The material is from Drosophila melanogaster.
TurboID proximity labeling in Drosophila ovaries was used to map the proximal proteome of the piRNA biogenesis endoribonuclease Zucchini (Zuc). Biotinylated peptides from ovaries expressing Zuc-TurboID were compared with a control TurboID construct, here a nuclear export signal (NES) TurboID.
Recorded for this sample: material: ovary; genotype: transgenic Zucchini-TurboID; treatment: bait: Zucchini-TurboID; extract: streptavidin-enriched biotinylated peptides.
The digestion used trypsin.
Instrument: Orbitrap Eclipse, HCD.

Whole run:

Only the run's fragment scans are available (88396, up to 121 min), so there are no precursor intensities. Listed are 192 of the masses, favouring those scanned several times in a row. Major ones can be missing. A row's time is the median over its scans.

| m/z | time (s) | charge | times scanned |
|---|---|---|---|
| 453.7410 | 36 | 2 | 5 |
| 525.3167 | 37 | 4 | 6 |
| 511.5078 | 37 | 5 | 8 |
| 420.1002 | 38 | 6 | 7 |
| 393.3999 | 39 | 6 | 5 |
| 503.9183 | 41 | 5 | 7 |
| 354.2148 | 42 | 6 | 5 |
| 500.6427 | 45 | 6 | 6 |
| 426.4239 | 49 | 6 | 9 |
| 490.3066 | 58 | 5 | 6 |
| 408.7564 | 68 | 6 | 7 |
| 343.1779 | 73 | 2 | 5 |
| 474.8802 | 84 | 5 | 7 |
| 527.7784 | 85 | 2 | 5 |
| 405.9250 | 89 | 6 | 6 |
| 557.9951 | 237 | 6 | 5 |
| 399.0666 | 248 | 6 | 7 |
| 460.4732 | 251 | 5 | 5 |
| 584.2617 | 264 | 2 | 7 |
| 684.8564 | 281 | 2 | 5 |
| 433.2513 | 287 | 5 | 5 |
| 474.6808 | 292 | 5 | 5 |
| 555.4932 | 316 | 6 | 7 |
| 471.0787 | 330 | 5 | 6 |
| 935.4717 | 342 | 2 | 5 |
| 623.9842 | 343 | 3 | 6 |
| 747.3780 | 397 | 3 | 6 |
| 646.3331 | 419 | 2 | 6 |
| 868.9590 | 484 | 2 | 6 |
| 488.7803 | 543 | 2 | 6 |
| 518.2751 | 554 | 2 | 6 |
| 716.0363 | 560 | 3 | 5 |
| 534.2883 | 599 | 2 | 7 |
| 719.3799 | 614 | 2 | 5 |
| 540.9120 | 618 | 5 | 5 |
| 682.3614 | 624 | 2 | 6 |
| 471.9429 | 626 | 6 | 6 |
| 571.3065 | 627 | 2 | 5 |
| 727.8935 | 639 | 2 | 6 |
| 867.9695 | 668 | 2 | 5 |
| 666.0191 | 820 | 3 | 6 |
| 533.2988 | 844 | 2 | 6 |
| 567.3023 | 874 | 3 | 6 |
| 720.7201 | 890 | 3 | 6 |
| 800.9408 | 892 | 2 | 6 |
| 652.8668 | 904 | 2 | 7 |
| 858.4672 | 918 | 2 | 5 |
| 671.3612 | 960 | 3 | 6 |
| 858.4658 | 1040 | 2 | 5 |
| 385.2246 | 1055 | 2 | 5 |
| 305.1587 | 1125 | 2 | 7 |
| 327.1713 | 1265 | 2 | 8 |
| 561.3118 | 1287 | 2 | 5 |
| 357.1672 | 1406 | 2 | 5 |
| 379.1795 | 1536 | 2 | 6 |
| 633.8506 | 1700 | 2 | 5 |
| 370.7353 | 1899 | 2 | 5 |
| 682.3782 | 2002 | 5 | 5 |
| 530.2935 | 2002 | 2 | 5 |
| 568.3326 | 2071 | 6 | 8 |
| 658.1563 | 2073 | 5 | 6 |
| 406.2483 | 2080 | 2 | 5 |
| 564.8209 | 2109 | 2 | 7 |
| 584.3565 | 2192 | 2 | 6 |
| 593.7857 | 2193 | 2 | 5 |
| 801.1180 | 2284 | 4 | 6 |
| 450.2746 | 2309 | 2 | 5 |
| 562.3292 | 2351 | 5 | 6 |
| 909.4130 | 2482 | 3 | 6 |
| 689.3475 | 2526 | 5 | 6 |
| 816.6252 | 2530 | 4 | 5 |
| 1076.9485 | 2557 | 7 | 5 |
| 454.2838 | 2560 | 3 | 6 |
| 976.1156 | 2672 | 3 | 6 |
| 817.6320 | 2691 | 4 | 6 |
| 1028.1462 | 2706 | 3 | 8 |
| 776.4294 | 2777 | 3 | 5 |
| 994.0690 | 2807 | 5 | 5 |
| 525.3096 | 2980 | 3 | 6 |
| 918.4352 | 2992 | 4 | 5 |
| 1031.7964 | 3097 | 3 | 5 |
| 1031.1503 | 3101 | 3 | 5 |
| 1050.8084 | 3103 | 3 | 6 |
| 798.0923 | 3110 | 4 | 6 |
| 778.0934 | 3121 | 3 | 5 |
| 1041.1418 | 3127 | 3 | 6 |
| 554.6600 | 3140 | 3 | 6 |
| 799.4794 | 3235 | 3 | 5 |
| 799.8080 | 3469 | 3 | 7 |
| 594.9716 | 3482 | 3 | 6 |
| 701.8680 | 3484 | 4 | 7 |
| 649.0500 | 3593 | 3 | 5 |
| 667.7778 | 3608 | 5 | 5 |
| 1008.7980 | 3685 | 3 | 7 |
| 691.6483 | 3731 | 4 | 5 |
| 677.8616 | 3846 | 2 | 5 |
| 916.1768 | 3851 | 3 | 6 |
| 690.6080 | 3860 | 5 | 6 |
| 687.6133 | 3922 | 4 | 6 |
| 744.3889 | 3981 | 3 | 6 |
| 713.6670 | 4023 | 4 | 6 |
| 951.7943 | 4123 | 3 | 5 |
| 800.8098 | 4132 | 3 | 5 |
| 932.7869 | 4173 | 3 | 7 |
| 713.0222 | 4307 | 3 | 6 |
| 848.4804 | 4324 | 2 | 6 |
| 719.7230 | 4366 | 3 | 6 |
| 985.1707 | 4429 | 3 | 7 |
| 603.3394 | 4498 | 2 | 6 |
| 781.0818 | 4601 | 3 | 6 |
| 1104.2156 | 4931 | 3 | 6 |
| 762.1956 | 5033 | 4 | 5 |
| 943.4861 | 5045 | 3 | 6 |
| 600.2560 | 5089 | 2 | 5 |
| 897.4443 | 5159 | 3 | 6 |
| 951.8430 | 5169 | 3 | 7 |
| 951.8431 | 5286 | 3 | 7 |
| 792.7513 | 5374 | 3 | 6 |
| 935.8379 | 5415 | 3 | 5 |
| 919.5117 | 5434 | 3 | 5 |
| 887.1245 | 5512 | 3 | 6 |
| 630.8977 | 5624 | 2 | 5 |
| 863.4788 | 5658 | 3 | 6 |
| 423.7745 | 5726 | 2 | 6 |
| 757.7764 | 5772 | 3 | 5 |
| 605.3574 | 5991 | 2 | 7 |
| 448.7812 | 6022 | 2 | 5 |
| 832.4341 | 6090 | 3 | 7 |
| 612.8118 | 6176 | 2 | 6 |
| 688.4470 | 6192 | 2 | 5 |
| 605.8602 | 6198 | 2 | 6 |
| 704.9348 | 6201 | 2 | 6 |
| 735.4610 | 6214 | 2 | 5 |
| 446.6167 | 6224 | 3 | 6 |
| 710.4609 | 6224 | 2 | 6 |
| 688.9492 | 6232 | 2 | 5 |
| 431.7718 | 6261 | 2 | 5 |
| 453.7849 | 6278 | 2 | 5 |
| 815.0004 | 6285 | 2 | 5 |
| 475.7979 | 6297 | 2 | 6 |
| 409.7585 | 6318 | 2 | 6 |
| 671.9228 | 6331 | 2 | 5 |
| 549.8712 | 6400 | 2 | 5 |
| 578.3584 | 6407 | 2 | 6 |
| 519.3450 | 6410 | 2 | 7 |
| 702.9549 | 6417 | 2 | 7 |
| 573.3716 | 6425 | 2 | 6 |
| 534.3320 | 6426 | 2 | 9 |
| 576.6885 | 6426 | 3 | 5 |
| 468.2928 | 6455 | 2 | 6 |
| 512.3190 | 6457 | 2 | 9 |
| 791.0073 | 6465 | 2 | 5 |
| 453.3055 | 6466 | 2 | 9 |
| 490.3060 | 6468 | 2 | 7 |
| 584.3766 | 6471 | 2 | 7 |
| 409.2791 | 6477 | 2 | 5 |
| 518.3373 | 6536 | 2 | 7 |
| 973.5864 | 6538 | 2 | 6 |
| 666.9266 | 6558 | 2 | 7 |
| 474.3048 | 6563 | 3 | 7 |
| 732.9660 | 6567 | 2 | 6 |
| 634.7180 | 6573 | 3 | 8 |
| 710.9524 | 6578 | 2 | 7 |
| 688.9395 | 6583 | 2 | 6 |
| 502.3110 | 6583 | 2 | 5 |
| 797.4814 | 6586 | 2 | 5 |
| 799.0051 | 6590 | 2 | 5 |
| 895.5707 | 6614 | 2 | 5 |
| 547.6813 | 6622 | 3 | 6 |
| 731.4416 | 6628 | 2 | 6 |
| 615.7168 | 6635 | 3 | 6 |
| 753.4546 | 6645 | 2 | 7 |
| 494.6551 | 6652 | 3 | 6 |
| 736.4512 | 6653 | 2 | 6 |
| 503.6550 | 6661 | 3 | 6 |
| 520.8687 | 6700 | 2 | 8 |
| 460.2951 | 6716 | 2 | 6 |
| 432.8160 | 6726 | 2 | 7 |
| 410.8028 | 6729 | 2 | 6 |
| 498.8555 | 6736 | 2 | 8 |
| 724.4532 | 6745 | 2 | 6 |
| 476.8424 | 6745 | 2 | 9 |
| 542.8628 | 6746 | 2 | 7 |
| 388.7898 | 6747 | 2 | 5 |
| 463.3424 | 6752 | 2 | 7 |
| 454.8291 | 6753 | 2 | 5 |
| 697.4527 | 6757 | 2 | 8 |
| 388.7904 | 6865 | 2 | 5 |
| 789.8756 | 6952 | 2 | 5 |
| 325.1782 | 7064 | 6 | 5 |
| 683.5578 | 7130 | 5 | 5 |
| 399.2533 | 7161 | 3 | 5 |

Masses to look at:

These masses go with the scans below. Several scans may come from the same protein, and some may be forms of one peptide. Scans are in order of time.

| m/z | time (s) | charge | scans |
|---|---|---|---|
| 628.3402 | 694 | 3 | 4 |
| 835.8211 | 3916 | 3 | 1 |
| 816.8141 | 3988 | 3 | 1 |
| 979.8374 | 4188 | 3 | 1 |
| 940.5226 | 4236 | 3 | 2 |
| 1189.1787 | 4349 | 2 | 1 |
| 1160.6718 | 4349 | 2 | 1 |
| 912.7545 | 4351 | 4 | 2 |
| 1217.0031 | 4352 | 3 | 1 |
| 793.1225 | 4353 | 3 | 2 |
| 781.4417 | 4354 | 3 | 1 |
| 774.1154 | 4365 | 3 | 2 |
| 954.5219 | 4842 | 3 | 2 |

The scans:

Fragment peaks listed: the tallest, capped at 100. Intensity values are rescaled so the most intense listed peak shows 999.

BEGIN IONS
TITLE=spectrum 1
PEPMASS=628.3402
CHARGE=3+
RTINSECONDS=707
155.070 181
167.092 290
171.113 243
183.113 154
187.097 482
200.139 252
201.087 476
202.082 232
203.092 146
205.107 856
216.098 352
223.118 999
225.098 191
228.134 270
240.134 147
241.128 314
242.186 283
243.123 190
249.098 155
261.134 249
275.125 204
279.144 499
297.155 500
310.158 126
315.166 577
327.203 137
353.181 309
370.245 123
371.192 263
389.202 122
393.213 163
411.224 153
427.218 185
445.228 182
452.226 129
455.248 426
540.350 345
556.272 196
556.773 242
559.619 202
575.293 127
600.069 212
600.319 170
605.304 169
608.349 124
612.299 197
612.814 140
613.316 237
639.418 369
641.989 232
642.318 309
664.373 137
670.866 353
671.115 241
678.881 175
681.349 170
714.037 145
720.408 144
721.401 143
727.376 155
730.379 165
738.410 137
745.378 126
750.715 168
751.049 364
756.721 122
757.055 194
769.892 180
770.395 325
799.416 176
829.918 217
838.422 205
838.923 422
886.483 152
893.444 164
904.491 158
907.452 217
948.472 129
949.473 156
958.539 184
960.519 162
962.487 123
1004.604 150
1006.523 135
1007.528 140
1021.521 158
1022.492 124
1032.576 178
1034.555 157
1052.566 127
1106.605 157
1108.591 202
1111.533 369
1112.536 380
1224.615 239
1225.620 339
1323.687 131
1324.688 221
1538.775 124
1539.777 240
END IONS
Candidates, best first: unidentified

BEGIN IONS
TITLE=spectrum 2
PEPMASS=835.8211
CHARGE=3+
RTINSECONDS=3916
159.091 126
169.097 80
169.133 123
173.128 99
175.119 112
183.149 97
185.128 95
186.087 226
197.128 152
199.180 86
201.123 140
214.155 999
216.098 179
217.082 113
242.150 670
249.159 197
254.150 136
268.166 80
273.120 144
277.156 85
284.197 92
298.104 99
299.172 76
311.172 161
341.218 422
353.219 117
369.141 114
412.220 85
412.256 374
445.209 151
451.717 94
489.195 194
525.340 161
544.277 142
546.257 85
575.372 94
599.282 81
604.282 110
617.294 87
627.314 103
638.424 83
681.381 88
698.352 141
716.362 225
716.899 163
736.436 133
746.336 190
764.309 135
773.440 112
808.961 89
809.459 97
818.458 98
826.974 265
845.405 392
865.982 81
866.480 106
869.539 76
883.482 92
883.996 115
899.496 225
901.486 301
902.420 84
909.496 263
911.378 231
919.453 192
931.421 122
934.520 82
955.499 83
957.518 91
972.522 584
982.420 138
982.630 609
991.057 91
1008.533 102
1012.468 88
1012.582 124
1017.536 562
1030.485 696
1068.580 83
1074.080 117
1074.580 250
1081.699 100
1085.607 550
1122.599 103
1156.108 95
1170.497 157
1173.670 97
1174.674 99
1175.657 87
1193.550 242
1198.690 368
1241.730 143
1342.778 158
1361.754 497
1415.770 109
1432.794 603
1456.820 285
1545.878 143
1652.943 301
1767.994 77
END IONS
Candidates, best first: {"[Carbamidomethyl]-ALVAIITNPVNTC[Carbamidomethyl]VPIAAEILKK": "70%"}
Identified fragments:
214.155: a2
242.150: b2
284.197: internal LVA
311.172: internal NPV
341.218: b3
353.219: internal PIAA
412.220: internal TNPV
412.256: b4
525.340: b5
638.424: b6
818.458: y15-NH3++
826.974: y15++
883.996: y16++
934.520: y17++
982.630: y9
991.057: y18++
1081.699: y10
1241.730: y11
1342.778: y12
1456.820: y13
1652.943: y15

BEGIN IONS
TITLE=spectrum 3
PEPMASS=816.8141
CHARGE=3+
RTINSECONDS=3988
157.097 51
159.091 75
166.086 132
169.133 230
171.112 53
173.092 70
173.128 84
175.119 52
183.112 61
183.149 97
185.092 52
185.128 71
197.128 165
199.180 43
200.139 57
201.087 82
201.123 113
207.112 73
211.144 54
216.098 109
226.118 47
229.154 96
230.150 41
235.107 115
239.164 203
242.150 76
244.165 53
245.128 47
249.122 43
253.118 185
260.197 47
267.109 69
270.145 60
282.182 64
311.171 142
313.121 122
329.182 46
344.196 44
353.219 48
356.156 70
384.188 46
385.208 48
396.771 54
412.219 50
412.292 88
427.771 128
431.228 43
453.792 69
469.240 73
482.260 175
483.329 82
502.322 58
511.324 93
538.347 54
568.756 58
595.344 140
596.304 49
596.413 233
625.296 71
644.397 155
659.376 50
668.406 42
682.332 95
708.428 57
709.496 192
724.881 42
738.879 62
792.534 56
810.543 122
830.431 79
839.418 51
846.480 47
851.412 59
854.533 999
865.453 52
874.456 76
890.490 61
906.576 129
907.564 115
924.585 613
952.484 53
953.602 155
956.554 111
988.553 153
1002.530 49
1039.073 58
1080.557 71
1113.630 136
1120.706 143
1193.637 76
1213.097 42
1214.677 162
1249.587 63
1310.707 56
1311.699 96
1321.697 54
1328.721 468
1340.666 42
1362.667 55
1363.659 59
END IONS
Candidates, best first: {"KALVAIITNPVNTC[Carbamidomethyl]VPIAAEILK": "99%"}
Identified fragments:
169.133: internal PV-CO
171.112: internal VA
173.092: internal AE-CO
183.112: b2-NH3
183.149: internal PI-CO
185.128: internal AL
197.128: internal PV
200.139: b2
201.087: internal AE
211.144: internal PI
216.098: internal TN
260.197: y2
282.182: internal PIA
311.171: internal NPV
329.182: internal ITN
353.219: internal PIAA
385.208: internal IAAE
396.771: b8-H2O++
412.219: internal TNPV
412.292: b4
427.771: y8++
453.792: b9-H2O++
482.260: internal PIAAE
483.329: b5
502.322: y4
511.324: b10++
595.344: internal PIAAEI
596.413: b6
644.397: y6
668.406: b13++
709.496: b7
792.534: b8-H2O
810.543: b8
846.480: b16++
854.533: y8
906.576: b9-H2O
907.564: b9-NH3
924.585: b9
953.602: y9
1113.630: y10
1120.706: b11
1214.677: y11
1310.707: y12-H2O
1311.699: y12-NH3
1328.721: y12

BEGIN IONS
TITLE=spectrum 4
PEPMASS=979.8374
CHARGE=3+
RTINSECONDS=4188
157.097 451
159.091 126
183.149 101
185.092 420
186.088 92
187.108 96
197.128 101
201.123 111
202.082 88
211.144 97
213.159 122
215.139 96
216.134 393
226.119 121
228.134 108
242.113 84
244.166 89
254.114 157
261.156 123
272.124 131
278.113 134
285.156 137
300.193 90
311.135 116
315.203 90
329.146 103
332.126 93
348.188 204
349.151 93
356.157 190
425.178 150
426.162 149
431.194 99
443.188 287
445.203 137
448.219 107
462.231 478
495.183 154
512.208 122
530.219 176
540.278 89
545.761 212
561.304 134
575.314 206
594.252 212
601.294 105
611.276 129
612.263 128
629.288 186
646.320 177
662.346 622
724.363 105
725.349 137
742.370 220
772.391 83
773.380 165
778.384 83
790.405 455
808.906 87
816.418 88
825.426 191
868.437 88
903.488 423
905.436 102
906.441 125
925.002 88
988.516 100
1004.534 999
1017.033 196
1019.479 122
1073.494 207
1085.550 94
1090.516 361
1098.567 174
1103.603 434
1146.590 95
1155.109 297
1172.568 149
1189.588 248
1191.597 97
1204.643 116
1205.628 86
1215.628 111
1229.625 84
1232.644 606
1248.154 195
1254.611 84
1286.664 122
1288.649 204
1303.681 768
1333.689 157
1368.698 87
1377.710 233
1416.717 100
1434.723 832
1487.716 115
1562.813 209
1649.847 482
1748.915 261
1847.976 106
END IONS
Candidates, best first: {"SPSGNSVLYNAVVSKMAEVTLQSLNSNK": "99%"}
Identified fragments:
157.097: a2
185.092: b2
186.088: internal NA
187.108: internal SV
197.128: internal TL-H2O
201.123: internal VT
202.082: internal NS
213.159: internal VL
215.139: internal TL
216.134: internal SK
228.134: internal LN
242.113: internal PSG
254.114: b3-H2O
261.156: y2
272.124: b3
278.113: internal YN
285.156: internal NAV
300.193: internal SVL
311.135: b4-H2O
315.203: internal VSK
329.146: b4
332.126: internal MAE
348.188: y3
349.151: internal YNA
356.157: internal PSGN
425.178: b5-H2O
426.162: b5-NH3
431.194: internal MAEV
443.188: b5
445.203: y4-NH3
448.219: internal YNAV
462.231: y4
512.208: b6-H2O
530.219: b6
575.314: y5
601.294: a7
611.276: b7-H2O
612.263: b7-NH3
629.288: b7
662.346: y6
724.363: b8-H2O
725.349: b8-NH3
742.370: b8
772.391: y7-H2O
773.380: y7-NH3
790.405: y7
808.906: b16-H2O++
816.418: y15-H2O++
825.426: y15++
903.488: y8
905.436: b9
1004.534: y9
1017.033: y19++
1019.479: b10
1073.494: b11-NH3
1090.516: b11
1098.567: y20++
1103.603: y10
1146.590: y21-NH3++
1155.109: y21++
1172.568: b12-NH3
1189.588: b12
1204.643: y22++
1215.628: y11-NH3
1229.625: b24-H2O++
1232.644: y11
1248.154: y23++
1286.664: y12-NH3
1288.649: b13
1303.681: y12
1333.689: y25++
1368.698: y26-NH3++
1416.717: y13-H2O
1434.723: y13
1562.813: y14
1649.847: y15
1748.915: y16
1847.976: y17

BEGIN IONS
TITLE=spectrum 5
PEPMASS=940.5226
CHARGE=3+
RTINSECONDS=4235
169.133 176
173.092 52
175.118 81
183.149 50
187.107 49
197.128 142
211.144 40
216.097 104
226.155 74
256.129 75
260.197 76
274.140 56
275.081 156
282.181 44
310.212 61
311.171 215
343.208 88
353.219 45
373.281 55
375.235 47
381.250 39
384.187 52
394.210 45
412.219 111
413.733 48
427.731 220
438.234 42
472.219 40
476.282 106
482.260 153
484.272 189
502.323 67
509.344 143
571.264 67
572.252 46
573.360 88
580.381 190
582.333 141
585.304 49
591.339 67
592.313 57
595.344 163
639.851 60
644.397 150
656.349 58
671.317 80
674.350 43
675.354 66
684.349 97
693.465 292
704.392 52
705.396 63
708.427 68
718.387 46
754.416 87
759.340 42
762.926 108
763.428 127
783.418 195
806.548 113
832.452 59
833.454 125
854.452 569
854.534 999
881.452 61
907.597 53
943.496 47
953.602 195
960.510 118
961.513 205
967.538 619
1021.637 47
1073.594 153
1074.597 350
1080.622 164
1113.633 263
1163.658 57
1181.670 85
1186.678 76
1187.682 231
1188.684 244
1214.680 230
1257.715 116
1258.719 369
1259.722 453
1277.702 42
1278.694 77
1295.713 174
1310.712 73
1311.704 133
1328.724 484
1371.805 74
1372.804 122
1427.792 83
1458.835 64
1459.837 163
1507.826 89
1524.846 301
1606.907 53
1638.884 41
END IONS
Compared with scan 3, this peptide measures about 371.13 Da heavier. The peaks in common include scan 3's y2, y4, y6, y8, y9, y10, y11 and y12. Shifted by that mass: scan 3's b2 to 571.264 (b5 here), b4 to 783.418 (b7 here), b5 to 854.452 (b8 here), b6 to 967.538 (b9 here), b7 to 1080.622 (b10 here).
Candidates, best first: {"NC[Carbamidomethyl]PKALVAIITNPVNTC[Carbamidomethyl]VPIAAEILK": "99%"}
Identified fragments:
169.133: internal PV-CO
183.149: internal PI-CO
197.128: internal PV
211.144: internal PI
216.097: internal TN
226.155: internal PK
260.197: y2
275.081: b2
282.181: internal PIA
310.212: internal VPI
311.171: internal NPV
353.219: internal PIAA
373.281: y3
381.250: internal VPIA
412.219: internal TNPV
427.731: b8++
482.260: internal PIAAE
484.272: b9++
502.323: y4
509.344: internal PKALV
571.264: b5
572.252: internal PVNTC[Carbamidomethyl]
573.360: y5
580.381: internal PKALVA
582.333: b11-H2O++
591.339: b11++
595.344: internal PIAAEI
639.851: b12-NH3++
644.397: y6
656.349: y12-NH3++
671.317: internal PVNTC[Carbamidomethyl]V
684.349: b6
705.396: y13-H2O++
754.416: y14-NH3++
762.926: y14++
763.428: y14++ isotope
783.418: b7
854.452: b8
854.534: y8
953.602: y9
967.538: b9
1080.622: b10
1113.633: y10
1163.658: b11-H2O
1181.670: b11
1214.680: y11
1277.702: b12-H2O
1278.694: b12-NH3
1295.713: b12
1310.712: y12-H2O
1311.704: y12-NH3
1328.724: y12
1427.792: y13
1507.826: y14-NH3
1524.846: y14
1638.884: y15
Probable second peptide in the scan: TATFSIAILQQIDTSIR/2 at m/z 939.52, with b2 173.092, y1 175.118, b3 274.140, y3 375.235, y4 476.282, y6 704.392, y7 832.452, y8 960.510, y9 1073.594, y10 1186.678, y11 1257.715

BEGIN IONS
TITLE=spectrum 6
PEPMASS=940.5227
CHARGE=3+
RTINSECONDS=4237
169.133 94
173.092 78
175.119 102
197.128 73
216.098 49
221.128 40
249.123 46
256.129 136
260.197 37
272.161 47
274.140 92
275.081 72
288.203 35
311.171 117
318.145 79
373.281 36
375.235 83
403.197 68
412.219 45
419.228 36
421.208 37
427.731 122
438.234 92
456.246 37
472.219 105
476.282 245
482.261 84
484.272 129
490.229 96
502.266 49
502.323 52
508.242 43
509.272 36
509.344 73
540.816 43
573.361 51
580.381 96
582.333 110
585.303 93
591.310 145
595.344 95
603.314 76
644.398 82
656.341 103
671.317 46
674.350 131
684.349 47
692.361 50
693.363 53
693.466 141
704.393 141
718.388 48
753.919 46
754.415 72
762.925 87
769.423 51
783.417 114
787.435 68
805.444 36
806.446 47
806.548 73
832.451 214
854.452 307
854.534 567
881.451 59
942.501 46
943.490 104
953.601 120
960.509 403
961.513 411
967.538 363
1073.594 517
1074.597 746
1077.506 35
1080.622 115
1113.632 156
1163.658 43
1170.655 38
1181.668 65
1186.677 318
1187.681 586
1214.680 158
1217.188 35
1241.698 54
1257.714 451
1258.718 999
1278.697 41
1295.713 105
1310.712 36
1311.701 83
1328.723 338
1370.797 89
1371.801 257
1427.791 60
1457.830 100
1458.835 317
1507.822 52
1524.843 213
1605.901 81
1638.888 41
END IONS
Same precursor as scan 5 and at about the same time. Recurring here: that scan's y9, y10, y11, y12, y13, y14, y14++ and y15.
Candidates, best first: {"NC[Carbamidomethyl]PKALVAIITNPVNTC[Carbamidomethyl]VPIAAEILK": "99%"}
Identified fragments:
260.197: y2
275.081: b2
311.171: internal NPV
373.281: y3
412.219: internal TNPV
427.731: b8++
482.261: internal PIAAE
484.272: b9++
502.323: y4
509.344: internal PKALV
540.816: b10++
573.361: y5
580.381: internal PKALVA
582.333: b11-H2O++
595.344: internal PIAAEI
644.398: y6
671.317: internal PVNTC[Carbamidomethyl]V
684.349: b6
753.919: y14-H2O++
754.415: y14-NH3++
762.925: y14++
783.417: b7
854.452: b8
854.534: y8
953.601: y9
967.538: b9
1080.622: b10
1113.632: y10
1163.658: b11-H2O
1181.668: b11
1214.680: y11
1278.697: b12-NH3
1295.713: b12
1310.712: y12-H2O
1311.701: y12-NH3
1328.723: y12
1427.791: y13
1507.822: y14-NH3
1524.843: y14
1638.888: y15
Probable second peptide in the scan: TATFSIAILQQIDTSIR/2 at m/z 939.52, with b2 173.092, y1 175.119, b3 274.140, y2 288.203, y3 375.235, b4 421.208, y4 476.282, b5 508.242, y5 591.310, b7 692.361, y6 704.393, b8 805.444, y7 832.451, y8 960.509, y9 1073.594, y10 1186.677, y11 1257.714, y12 1370.797, y13 1457.830

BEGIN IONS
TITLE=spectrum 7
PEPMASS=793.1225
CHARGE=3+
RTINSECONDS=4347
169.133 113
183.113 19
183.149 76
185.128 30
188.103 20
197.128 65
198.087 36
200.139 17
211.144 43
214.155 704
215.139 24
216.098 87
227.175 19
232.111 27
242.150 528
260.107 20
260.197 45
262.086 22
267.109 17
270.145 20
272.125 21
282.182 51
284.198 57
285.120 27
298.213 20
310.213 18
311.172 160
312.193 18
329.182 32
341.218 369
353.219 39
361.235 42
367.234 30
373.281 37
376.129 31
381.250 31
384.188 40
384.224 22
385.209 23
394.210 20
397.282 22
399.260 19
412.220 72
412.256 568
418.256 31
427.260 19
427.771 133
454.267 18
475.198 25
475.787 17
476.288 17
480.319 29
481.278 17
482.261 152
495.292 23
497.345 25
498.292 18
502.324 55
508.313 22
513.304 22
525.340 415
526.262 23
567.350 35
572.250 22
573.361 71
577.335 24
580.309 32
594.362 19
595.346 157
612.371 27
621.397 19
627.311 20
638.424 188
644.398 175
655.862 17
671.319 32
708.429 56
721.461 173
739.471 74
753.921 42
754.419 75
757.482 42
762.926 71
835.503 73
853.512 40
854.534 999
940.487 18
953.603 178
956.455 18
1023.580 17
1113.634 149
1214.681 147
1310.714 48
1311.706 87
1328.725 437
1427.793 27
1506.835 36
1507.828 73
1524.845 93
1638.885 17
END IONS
Compared with scan 3, the neutral mass is about 71.07 Da lighter. Shared peaks include that scan's y4, y6, y8, y8++, y9, y10, y11 and y12. Moved by the same mass: that scan's b4 to 341.218 (b3 here), b5 to 412.256 (b4 here), b6 to 525.340 (b5 here), b7 to 638.424 (b6 here), b8 to 739.471 (b7 here).
Candidates, best first: {"[Carbamidomethyl]-ALVAIITNPVNTC[Carbamidomethyl]VPIAAEILK": "75%"}
Identified fragments:
169.133: internal PV-CO
183.149: internal PI-CO
185.128: internal AI
188.103: internal TN-CO
197.128: internal PV
198.087: internal TN-H2O
211.144: internal PI
214.155: a2
215.139: internal IT
216.098: internal TN
227.175: internal II
232.111: internal C[Carbamidomethyl]V-CO
242.150: b2
260.107: internal C[Carbamidomethyl]V
260.197: y2
262.086: internal TC[Carbamidomethyl]
272.125: internal AAE
282.182: internal PIA
284.198: internal LVA
298.213: internal AII
310.213: internal VPI
311.172: internal NPV
329.182: internal ITN
341.218: b3
353.219: internal PIAA
373.281: y3
376.129: internal NTC[Carbamidomethyl]
381.250: internal VPIA
385.209: internal IAAE
397.282: internal LVAI
399.260: internal AIIT
412.220: internal TNPV
412.256: b4
427.771: y8++
475.198: internal VNTC[Carbamidomethyl]
482.261: internal PIAAE
497.345: a5
502.324: y4
525.340: b5
572.250: internal PVNTC[Carbamidomethyl]
573.361: y5
595.346: internal PIAAEI
638.424: b6
644.398: y6
655.862: y12-H2O++
671.319: internal PVNTC[Carbamidomethyl]V
721.461: b7-H2O
739.471: b7
753.921: y14-H2O++
754.419: y14-NH3++
757.482: y7
762.926: y14++
835.503: b8-H2O
853.512: b8
854.534: y8
953.603: y9
1113.634: y10
1214.681: y11
1310.714: y12-H2O
1311.706: y12-NH3
1328.725: y12
1427.793: y13
1506.835: y14-H2O
1507.828: y14-NH3
1524.845: y14
1638.885: y15

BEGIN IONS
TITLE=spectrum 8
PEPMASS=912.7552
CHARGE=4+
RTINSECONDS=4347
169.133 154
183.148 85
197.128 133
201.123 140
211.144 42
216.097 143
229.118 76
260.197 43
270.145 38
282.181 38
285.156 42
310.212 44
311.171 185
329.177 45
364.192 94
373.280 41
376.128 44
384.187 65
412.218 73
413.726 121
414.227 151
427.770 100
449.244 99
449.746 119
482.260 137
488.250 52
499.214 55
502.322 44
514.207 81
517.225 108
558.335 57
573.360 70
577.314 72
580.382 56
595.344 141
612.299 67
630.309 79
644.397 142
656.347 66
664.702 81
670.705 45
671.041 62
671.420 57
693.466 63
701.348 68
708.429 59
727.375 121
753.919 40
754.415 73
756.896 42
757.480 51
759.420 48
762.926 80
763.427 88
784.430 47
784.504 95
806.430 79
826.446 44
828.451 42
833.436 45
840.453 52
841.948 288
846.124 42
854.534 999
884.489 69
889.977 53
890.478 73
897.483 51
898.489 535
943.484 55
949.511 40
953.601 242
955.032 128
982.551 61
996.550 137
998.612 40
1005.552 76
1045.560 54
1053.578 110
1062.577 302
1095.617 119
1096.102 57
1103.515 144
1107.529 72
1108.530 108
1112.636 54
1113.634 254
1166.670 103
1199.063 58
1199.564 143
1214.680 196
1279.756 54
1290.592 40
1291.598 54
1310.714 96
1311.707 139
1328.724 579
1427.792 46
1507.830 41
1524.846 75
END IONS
Compared with scan 6, this peptide measures about 828.45 Da heavier. Shared peaks include scan 6's y8, y9, y10, y11, y12, y13, y14 and y14++. Moved by the same mass, divided by the ion's charge: scan 6's b2 to 1103.515 (b10 here), b8++ to 841.948 (b16++ here), b9++ to 898.489 (b17++ here), b10++ to 955.032 (b18++ here).
Candidates, best first: {"DISNSIAKNC[Carbamidomethyl]PKALVAIITNPVNTC[Carbamidomethyl]VPIAAEILK": "99%"}
Identified fragments:
169.133: internal PV-CO
183.148: internal PI-CO
197.128: internal PV
201.123: a2
211.144: internal PI
216.097: internal TN
229.118: b2
260.197: y2
282.181: internal PIA
310.212: internal VPI
311.171: internal NPV
373.280: y3
376.128: internal NTC[Carbamidomethyl]
412.218: internal TNPV
427.770: y8++
482.260: internal PIAAE
499.214: b5-H2O
502.322: y4
517.225: b5
573.360: y5
580.382: internal PKALVA
595.344: internal PIAAEI
612.299: b6-H2O
630.309: b6
644.397: y6
656.347: y12-NH3++
670.705: b19+++
671.041: b19+++ isotope
701.348: b7
753.919: y14-H2O++
754.415: y14-NH3++
756.896: b14++
757.480: y7
762.926: y14++
763.427: y14++ isotope
806.430: b15++
833.436: b16-NH3++
841.948: b16++
854.534: y8
889.977: b17-NH3++
890.478: b17-NH3++ isotope
898.489: b17++
943.484: b9
953.601: y9
955.032: b18++
996.550: b19-H2O++
1005.552: b19++
1053.578: b20-H2O++
1062.577: b20++
1095.617: y10-H2O
1103.515: b10
1113.634: y10
1214.680: y11
1310.714: y12-H2O
1311.707: y12-NH3
1328.724: y12
1427.792: y13
1507.830: y14-NH3
1524.846: y14

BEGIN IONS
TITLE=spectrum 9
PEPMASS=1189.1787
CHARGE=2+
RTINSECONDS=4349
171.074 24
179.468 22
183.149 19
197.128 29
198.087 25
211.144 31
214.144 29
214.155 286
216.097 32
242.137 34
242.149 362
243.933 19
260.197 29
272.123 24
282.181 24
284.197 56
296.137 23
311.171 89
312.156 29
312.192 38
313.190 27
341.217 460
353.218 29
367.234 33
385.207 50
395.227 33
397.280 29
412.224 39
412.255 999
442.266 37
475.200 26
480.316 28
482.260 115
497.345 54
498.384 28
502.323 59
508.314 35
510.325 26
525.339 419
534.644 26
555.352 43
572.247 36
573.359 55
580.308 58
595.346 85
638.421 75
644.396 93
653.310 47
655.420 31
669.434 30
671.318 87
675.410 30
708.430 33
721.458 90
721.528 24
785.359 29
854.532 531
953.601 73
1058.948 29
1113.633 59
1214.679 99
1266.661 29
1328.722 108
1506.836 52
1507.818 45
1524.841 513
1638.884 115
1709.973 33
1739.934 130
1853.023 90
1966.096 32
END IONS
Relative to scan 3, the neutral mass is about 71.08 Da lighter. Shared peaks include that scan's y2, y4, y6, y8, y9, y10, y11 and y12. Shifted by that mass: scan 3's b4 to 341.217 (b3 here), b5 to 412.255 (b4 here), b6 to 525.339 (b5 here), b7 to 638.421 (b6 here).
Candidates, best first: {"[Carbamidomethyl]-ALVAIITNPVNTC[Carbamidomethyl]VPIAAEILK": "75%"}
Identified fragments:
183.149: internal PI-CO
197.128: internal PV
198.087: internal TN-H2O
211.144: internal PI
214.155: a2
216.097: internal TN
242.149: b2
260.197: y2
272.123: internal AAE
282.181: internal PIA
284.197: internal LVA
311.171: internal NPV
341.217: b3
353.218: internal PIAA
385.207: internal IAAE
397.280: internal LVAI
412.255: b4
442.266: internal IITN
482.260: internal PIAAE
497.345: a5
502.323: y4
525.339: b5
555.352: y5-H2O
572.247: internal PVNTC[Carbamidomethyl]
573.359: y5
595.346: internal PIAAEI
638.421: b6
644.396: y6
671.318: internal PVNTC[Carbamidomethyl]V
721.458: b7-H2O
854.532: y8
953.601: y9
1113.633: y10
1214.679: y11
1328.722: y12
1506.836: y14-H2O
1507.818: y14-NH3
1524.841: y14
1638.884: y15
1739.934: y16
1853.023: y17
1966.096: y18

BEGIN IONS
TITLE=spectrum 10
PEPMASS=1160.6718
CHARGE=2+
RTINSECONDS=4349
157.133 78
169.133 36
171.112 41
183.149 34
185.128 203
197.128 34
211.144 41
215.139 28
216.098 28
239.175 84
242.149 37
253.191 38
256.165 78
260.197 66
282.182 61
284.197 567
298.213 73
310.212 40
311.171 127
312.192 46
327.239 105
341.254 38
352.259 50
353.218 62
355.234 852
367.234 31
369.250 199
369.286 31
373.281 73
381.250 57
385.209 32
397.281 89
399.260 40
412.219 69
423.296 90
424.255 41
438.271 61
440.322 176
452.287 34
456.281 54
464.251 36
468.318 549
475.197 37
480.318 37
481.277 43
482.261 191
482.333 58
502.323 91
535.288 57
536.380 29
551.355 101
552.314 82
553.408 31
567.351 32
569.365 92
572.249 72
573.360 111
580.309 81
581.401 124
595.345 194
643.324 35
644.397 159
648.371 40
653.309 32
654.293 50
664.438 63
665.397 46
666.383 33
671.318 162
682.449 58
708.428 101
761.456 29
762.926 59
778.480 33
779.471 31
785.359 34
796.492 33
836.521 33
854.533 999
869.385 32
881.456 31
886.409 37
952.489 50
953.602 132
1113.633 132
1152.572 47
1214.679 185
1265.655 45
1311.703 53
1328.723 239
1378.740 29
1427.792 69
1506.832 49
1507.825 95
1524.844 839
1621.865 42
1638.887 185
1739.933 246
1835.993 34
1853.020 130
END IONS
Against scan 3, the neutral mass is about 128.09 Da lighter. The peaks in common include that scan's y2, y4, y6, y8, y9, y10, y11 and y12. Moved by the same mass: that scan's b4 to 284.197 (b3 here), b5 to 355.234 (b4 here), b6 to 468.318 (b5 here), b7 to 581.401 (b6 here), b8 to 682.449 (b7 here).
Candidates, best first: {"ALVAIITNPVNTC[Carbamidomethyl]VPIAAEILK": "99%"}
Identified fragments:
157.133: a2
169.133: internal PV-CO
171.112: internal VA
183.149: internal PI-CO
185.128: b2
197.128: internal PV
211.144: internal PI
215.139: internal IT
216.098: internal TN
256.165: internal IAA
260.197: y2
282.182: internal PIA
284.197: b3
298.213: internal AII
310.212: internal VPI
311.171: internal NPV
327.239: a4
353.218: internal PIAA
355.234: b4
373.281: y3
381.250: internal VPIA
385.209: internal IAAE
397.281: internal LVAI
399.260: internal AIIT
412.219: internal TNPV
440.322: a5
468.318: b5
475.197: internal VNTC[Carbamidomethyl]
482.261: internal PIAAE
502.323: y4
553.408: a6
572.249: internal PVNTC[Carbamidomethyl]
573.360: y5
581.401: b6
595.345: internal PIAAEI
644.397: y6
664.438: b7-H2O
671.318: internal PVNTC[Carbamidomethyl]V
682.449: b7
762.926: y14++
778.480: b8-H2O
779.471: b8-NH3
796.492: b8
836.521: y8-H2O
854.533: y8
953.602: y9
1113.633: y10
1214.679: y11
1311.703: y12-NH3
1328.723: y12
1427.792: y13
1506.832: y14-H2O
1507.825: y14-NH3
1524.844: y14
1621.865: y15-NH3
1638.887: y15
1739.933: y16
1835.993: y17-NH3
1853.020: y17

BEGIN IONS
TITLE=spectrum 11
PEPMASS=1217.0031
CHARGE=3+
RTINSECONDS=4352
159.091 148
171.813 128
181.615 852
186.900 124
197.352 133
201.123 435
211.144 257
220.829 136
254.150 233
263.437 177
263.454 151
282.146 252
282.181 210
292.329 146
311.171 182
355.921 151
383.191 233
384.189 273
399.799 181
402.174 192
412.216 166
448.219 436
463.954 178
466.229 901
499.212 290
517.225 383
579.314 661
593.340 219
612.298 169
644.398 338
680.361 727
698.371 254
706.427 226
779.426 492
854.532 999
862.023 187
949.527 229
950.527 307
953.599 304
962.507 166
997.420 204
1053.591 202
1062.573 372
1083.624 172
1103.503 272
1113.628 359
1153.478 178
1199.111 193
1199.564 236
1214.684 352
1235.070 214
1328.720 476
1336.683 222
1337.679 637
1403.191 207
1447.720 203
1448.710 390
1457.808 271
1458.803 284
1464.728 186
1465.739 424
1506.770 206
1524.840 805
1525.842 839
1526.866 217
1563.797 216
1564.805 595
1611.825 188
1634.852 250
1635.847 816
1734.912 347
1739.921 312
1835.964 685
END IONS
Candidates, best first: {"DISNSIAKNC[Carbamidomethyl]PKALVAIITNPVNTC[Carbamidomethyl]VPIAAEILK picked at isotope +1": "90%"}
Identified fragments:
201.123: a2
282.181: internal PIA
311.171: internal NPV
412.216: internal TNPV
499.212: b5-H2O
517.225: b5
612.298: b6-H2O
644.398: y6
854.532: y8
953.599: y9
1062.573: b20++
1103.503: b10
1113.628: y10
1214.684: y11
1328.720: y12
1524.840: y14
1525.842: y14 isotope
1611.825: b15
1739.921: y16
1835.964: y17-NH3

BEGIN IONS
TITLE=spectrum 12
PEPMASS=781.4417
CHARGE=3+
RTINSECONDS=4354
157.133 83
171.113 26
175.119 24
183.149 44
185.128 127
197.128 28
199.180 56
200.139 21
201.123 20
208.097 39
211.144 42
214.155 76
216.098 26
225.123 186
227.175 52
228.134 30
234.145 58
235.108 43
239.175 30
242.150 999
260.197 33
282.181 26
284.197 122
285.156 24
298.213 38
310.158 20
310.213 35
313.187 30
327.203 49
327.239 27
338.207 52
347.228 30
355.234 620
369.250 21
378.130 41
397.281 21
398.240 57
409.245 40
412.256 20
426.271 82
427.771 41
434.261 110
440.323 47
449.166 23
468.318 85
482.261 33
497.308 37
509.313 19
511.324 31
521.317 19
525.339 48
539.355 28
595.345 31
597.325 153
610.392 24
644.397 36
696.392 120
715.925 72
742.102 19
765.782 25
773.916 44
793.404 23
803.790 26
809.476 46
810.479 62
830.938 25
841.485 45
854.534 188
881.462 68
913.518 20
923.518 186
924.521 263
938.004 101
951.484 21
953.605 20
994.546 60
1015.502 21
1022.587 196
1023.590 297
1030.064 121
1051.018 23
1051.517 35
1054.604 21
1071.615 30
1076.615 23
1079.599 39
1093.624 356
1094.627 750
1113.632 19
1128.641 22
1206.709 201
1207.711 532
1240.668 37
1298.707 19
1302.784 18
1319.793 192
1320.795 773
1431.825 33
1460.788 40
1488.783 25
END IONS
Candidates, best first: unassigned

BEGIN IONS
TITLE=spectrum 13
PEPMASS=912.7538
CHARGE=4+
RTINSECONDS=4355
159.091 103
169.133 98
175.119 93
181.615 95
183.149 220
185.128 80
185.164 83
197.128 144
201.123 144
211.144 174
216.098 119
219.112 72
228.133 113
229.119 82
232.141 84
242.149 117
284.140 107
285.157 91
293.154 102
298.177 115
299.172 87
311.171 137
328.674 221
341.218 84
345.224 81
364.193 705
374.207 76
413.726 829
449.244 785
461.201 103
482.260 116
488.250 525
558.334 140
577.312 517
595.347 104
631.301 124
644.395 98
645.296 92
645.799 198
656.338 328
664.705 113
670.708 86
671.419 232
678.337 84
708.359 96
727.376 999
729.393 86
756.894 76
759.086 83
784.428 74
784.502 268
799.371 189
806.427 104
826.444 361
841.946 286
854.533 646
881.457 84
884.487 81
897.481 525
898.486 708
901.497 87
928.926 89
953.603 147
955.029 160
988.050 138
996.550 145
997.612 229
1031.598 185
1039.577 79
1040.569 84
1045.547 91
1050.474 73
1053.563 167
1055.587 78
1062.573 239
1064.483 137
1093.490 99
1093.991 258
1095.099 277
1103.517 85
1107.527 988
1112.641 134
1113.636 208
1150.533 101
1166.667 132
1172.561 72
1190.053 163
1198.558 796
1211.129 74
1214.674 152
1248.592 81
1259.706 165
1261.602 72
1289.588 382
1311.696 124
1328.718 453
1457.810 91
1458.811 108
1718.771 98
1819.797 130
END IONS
The same precursor as scan 8 and at about the same time. Shared peaks include scan 8's b19+++, b20++, y6, y8, y9, y10, y11 and y12.
Candidates, best first: {"DISNSIAKNC[Carbamidomethyl]PKALVAIITNPVNTC[Carbamidomethyl]VPIAAEILK": "90%"}
Identified fragments:
201.123: a2
229.119: b2
311.171: internal NPV
482.260: internal PIAAE
595.347: internal PIAAEI
644.395: y6
670.708: b19+++
756.894: b14++
806.427: b15++
841.946: b16++
854.533: y8
898.486: b17++
953.603: y9
955.029: b18++
996.550: b19-H2O++
1053.563: b20-H2O++
1062.573: b20++
1103.517: b10
1113.636: y10
1214.674: y11
1311.696: y12-NH3
1328.718: y12

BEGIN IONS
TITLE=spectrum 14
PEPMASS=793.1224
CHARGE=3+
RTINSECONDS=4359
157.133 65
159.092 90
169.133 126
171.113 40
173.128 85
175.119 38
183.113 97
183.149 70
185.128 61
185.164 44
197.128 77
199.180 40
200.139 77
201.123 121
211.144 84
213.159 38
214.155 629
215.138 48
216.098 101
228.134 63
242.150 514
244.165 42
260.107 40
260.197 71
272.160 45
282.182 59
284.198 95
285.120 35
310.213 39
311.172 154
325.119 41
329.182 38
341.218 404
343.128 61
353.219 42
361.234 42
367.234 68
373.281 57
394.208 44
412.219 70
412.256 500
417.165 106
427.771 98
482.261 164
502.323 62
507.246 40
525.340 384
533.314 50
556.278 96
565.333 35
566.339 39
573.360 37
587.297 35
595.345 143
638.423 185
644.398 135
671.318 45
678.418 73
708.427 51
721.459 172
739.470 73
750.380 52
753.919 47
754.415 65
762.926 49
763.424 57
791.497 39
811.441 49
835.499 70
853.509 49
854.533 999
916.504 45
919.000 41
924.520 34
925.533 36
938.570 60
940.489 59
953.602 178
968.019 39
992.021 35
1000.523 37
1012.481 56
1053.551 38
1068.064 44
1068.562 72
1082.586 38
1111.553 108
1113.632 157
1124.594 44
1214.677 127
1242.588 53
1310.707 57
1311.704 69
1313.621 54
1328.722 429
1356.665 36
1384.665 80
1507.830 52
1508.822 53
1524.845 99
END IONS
Against scan 10, the neutral mass is about 57.02 Da heavier. The peaks in common include scan 10's y6, y8, y9, y10, y11, y12, y14 and y14++. Shifted by that mass: scan 10's b2 to 242.150, b3 to 341.218, b4 to 412.256, b5 to 525.340, b6 to 638.423.
Candidates, best first: {"[Carbamidomethyl]-ALVAIITNPVNTC[Carbamidomethyl]VPIAAEILK": "75%"}
Identified fragments:
157.133: internal AI-CO
169.133: internal PV-CO
171.113: internal VA
183.149: internal PI-CO
185.128: internal AI
185.164: internal LV-CO
197.128: internal PV
211.144: internal PI
213.159: internal LV
214.155: a2
215.138: internal IT
216.098: internal TN
242.150: b2
260.107: internal C[Carbamidomethyl]V
260.197: y2
282.182: internal PIA
284.198: internal LVA
310.213: internal VPI
311.172: internal NPV
329.182: internal ITN
341.218: b3
353.219: internal PIAA
373.281: y3
412.219: internal TNPV
412.256: b4
427.771: y8++
482.261: internal PIAAE
502.323: y4
525.340: b5
573.360: y5
595.345: internal PIAAEI
638.423: b6
644.398: y6
671.318: internal PVNTC[Carbamidomethyl]V
721.459: b7-H2O
739.470: b7
753.919: y14-H2O++
754.415: y14-NH3++
762.926: y14++
763.424: y14++ isotope
811.441: y15-NH3++
835.499: b8-H2O
853.509: b8
854.533: y8
953.602: y9
1113.632: y10
1214.677: y11
1310.707: y12-H2O
1311.704: y12-NH3
1328.722: y12
1507.830: y14-NH3
1508.822: y14-NH3 isotope
1524.845: y14

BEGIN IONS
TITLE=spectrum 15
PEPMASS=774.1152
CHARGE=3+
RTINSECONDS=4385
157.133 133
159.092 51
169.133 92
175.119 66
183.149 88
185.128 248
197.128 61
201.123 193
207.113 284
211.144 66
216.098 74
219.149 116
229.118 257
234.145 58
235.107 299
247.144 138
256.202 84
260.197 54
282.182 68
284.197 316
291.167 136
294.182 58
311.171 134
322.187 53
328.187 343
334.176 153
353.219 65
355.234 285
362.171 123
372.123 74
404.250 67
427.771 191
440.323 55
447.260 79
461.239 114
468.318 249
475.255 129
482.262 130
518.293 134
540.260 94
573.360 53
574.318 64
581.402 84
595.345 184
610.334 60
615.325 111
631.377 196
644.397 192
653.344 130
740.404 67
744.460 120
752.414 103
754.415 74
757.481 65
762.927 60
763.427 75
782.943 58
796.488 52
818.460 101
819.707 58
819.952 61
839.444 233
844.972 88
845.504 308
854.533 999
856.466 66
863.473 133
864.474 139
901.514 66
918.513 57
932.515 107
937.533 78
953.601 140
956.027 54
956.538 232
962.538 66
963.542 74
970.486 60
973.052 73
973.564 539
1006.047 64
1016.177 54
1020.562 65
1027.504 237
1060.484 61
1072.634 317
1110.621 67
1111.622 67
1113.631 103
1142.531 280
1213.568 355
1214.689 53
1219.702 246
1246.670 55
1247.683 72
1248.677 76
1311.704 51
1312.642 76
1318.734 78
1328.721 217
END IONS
Same neutral mass as scan 10, in a different charge state. Shared peaks include that scan's y5, y6, y8, y9, y10, y11, y12 and y14++.
Candidates, best first: {"ALVAIITNPVNTC[Carbamidomethyl]VPIAAEILK": "99%"}
Identified fragments:
157.133: a2
185.128: b2
256.202: a3
260.197: y2
282.182: internal PIA
284.197: b3
311.171: internal NPV
353.219: internal PIAA
355.234: b4
427.771: y8++
440.323: a5
468.318: b5
482.262: internal PIAAE
573.360: y5
581.402: b6
595.345: internal PIAAEI
644.397: y6
754.415: y14-NH3++
757.481: y7
762.927: y14++
763.427: y14++ isotope
796.488: b8
819.952: y15++
854.533: y8
953.601: y9
1113.631: y10
1214.689: y11
1311.704: y12-NH3
1328.721: y12

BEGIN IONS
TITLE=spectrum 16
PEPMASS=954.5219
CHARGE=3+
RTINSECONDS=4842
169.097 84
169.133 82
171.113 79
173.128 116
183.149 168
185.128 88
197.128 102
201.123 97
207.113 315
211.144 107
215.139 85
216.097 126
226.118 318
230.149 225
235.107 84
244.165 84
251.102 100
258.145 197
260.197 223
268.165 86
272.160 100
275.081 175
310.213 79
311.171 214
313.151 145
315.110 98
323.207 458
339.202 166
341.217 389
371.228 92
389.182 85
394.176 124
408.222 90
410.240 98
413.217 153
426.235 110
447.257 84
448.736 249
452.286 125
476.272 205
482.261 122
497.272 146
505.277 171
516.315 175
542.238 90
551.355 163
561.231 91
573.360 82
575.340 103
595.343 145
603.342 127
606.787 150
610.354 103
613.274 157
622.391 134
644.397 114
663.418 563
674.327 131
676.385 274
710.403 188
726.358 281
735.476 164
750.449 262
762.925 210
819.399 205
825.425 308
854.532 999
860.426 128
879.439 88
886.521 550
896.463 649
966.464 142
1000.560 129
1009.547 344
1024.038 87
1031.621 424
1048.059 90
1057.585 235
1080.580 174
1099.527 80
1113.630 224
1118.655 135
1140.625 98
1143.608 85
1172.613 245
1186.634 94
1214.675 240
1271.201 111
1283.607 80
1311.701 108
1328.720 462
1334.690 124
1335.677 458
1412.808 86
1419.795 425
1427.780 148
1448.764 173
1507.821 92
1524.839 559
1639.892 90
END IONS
Relative to scan 6, the neutral mass is about 42.00 Da heavier. The peaks in common include scan 6's y6, y8, y10, y11, y12, y13, y14 and y14++. Moved by the same mass, divided by the ion's charge: scan 6's b6 to 726.358, b7 to 825.425, b8 to 896.463, b8++ to 448.736, b9 to 1009.547.
Candidates, best first: {"NC[Carbamidomethyl]PK[Acetyl]ALVAIITNPVNTC[Carbamidomethyl]VPIAAEILK": "95%"}
Identified fragments:
260.197: y2
275.081: b2
310.213: internal VPI
311.171: internal NPV
313.151: internal TNP
339.202: internal PK[Acetyl]A
413.217: b7++
426.235: internal ITNP
448.736: b8++
452.286: internal PK[Acetyl]AL
482.261: internal PIAAE
505.277: b9++
542.238: b4
551.355: internal PK[Acetyl]ALV
573.360: y5
595.343: internal PIAAEI
603.342: b11-H2O++
613.274: b5
622.391: internal PK[Acetyl]ALVA
644.397: y6
726.358: b6
762.925: y14++
825.425: b7
854.532: y8
879.439: b8-NH3
896.463: b8
1009.547: b9
1113.630: y10
1214.675: y11
1311.701: y12-NH3
1328.720: y12
1427.780: y13
1507.821: y14-NH3
1524.839: y14

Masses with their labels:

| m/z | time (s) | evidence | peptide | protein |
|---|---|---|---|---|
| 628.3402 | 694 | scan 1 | unlabelled | - |
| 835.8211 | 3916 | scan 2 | [Carbamidomethyl]-ALVAIITNPVNTC[Carbamidomethyl]VPIAAEILKK (uncertain) | Mdh2, if the peptide is right |
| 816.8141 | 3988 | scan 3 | KALVAIITNPVNTC[Carbamidomethyl]VPIAAEILK | Mdh2 |
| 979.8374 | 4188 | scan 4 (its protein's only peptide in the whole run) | SPSGNSVLYNAVVSKMAEVTLQSLNSNK | cbc (rests on one peptide) |
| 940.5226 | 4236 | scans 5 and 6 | NC[Carbamidomethyl]PKALVAIITNPVNTC[Carbamidomethyl]VPIAAEILK | Mdh2 |
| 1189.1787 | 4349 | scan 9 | [Carbamidomethyl]-ALVAIITNPVNTC[Carbamidomethyl]VPIAAEILK (uncertain) | Mdh2, if the peptide is right |
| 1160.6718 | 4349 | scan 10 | ALVAIITNPVNTC[Carbamidomethyl]VPIAAEILK | Mdh2 |
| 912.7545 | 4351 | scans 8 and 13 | DISNSIAKNC[Carbamidomethyl]PKALVAIITNPVNTC[Carbamidomethyl]VPIAAEILK | Mdh2 |
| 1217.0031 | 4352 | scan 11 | DISNSIAKNC[Carbamidomethyl]PKALVAIITNPVNTC[Carbamidomethyl]VPIAAEILK picked at isotope +1 | Mdh2 |
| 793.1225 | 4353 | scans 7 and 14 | [Carbamidomethyl]-ALVAIITNPVNTC[Carbamidomethyl]VPIAAEILK (uncertain) | Mdh2, if the peptide is right |
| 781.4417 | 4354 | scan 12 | unlabelled | - |
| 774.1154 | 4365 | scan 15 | ALVAIITNPVNTC[Carbamidomethyl]VPIAAEILK | Mdh2 |
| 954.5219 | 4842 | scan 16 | NC[Carbamidomethyl]PK[Acetyl]ALVAIITNPVNTC[Carbamidomethyl]VPIAAEILK | Mdh2 |

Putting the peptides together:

- Scans 3, 5, 6, 8, 10, 11, 13, 15 and 16: 4 peptides of Malate dehydrogenase, mitochondrial (Mdh2, Q9VEB1). These scans cover residues 123-156 of its 336 residues. Scans 2, 7, 9 and 14 may belong here too.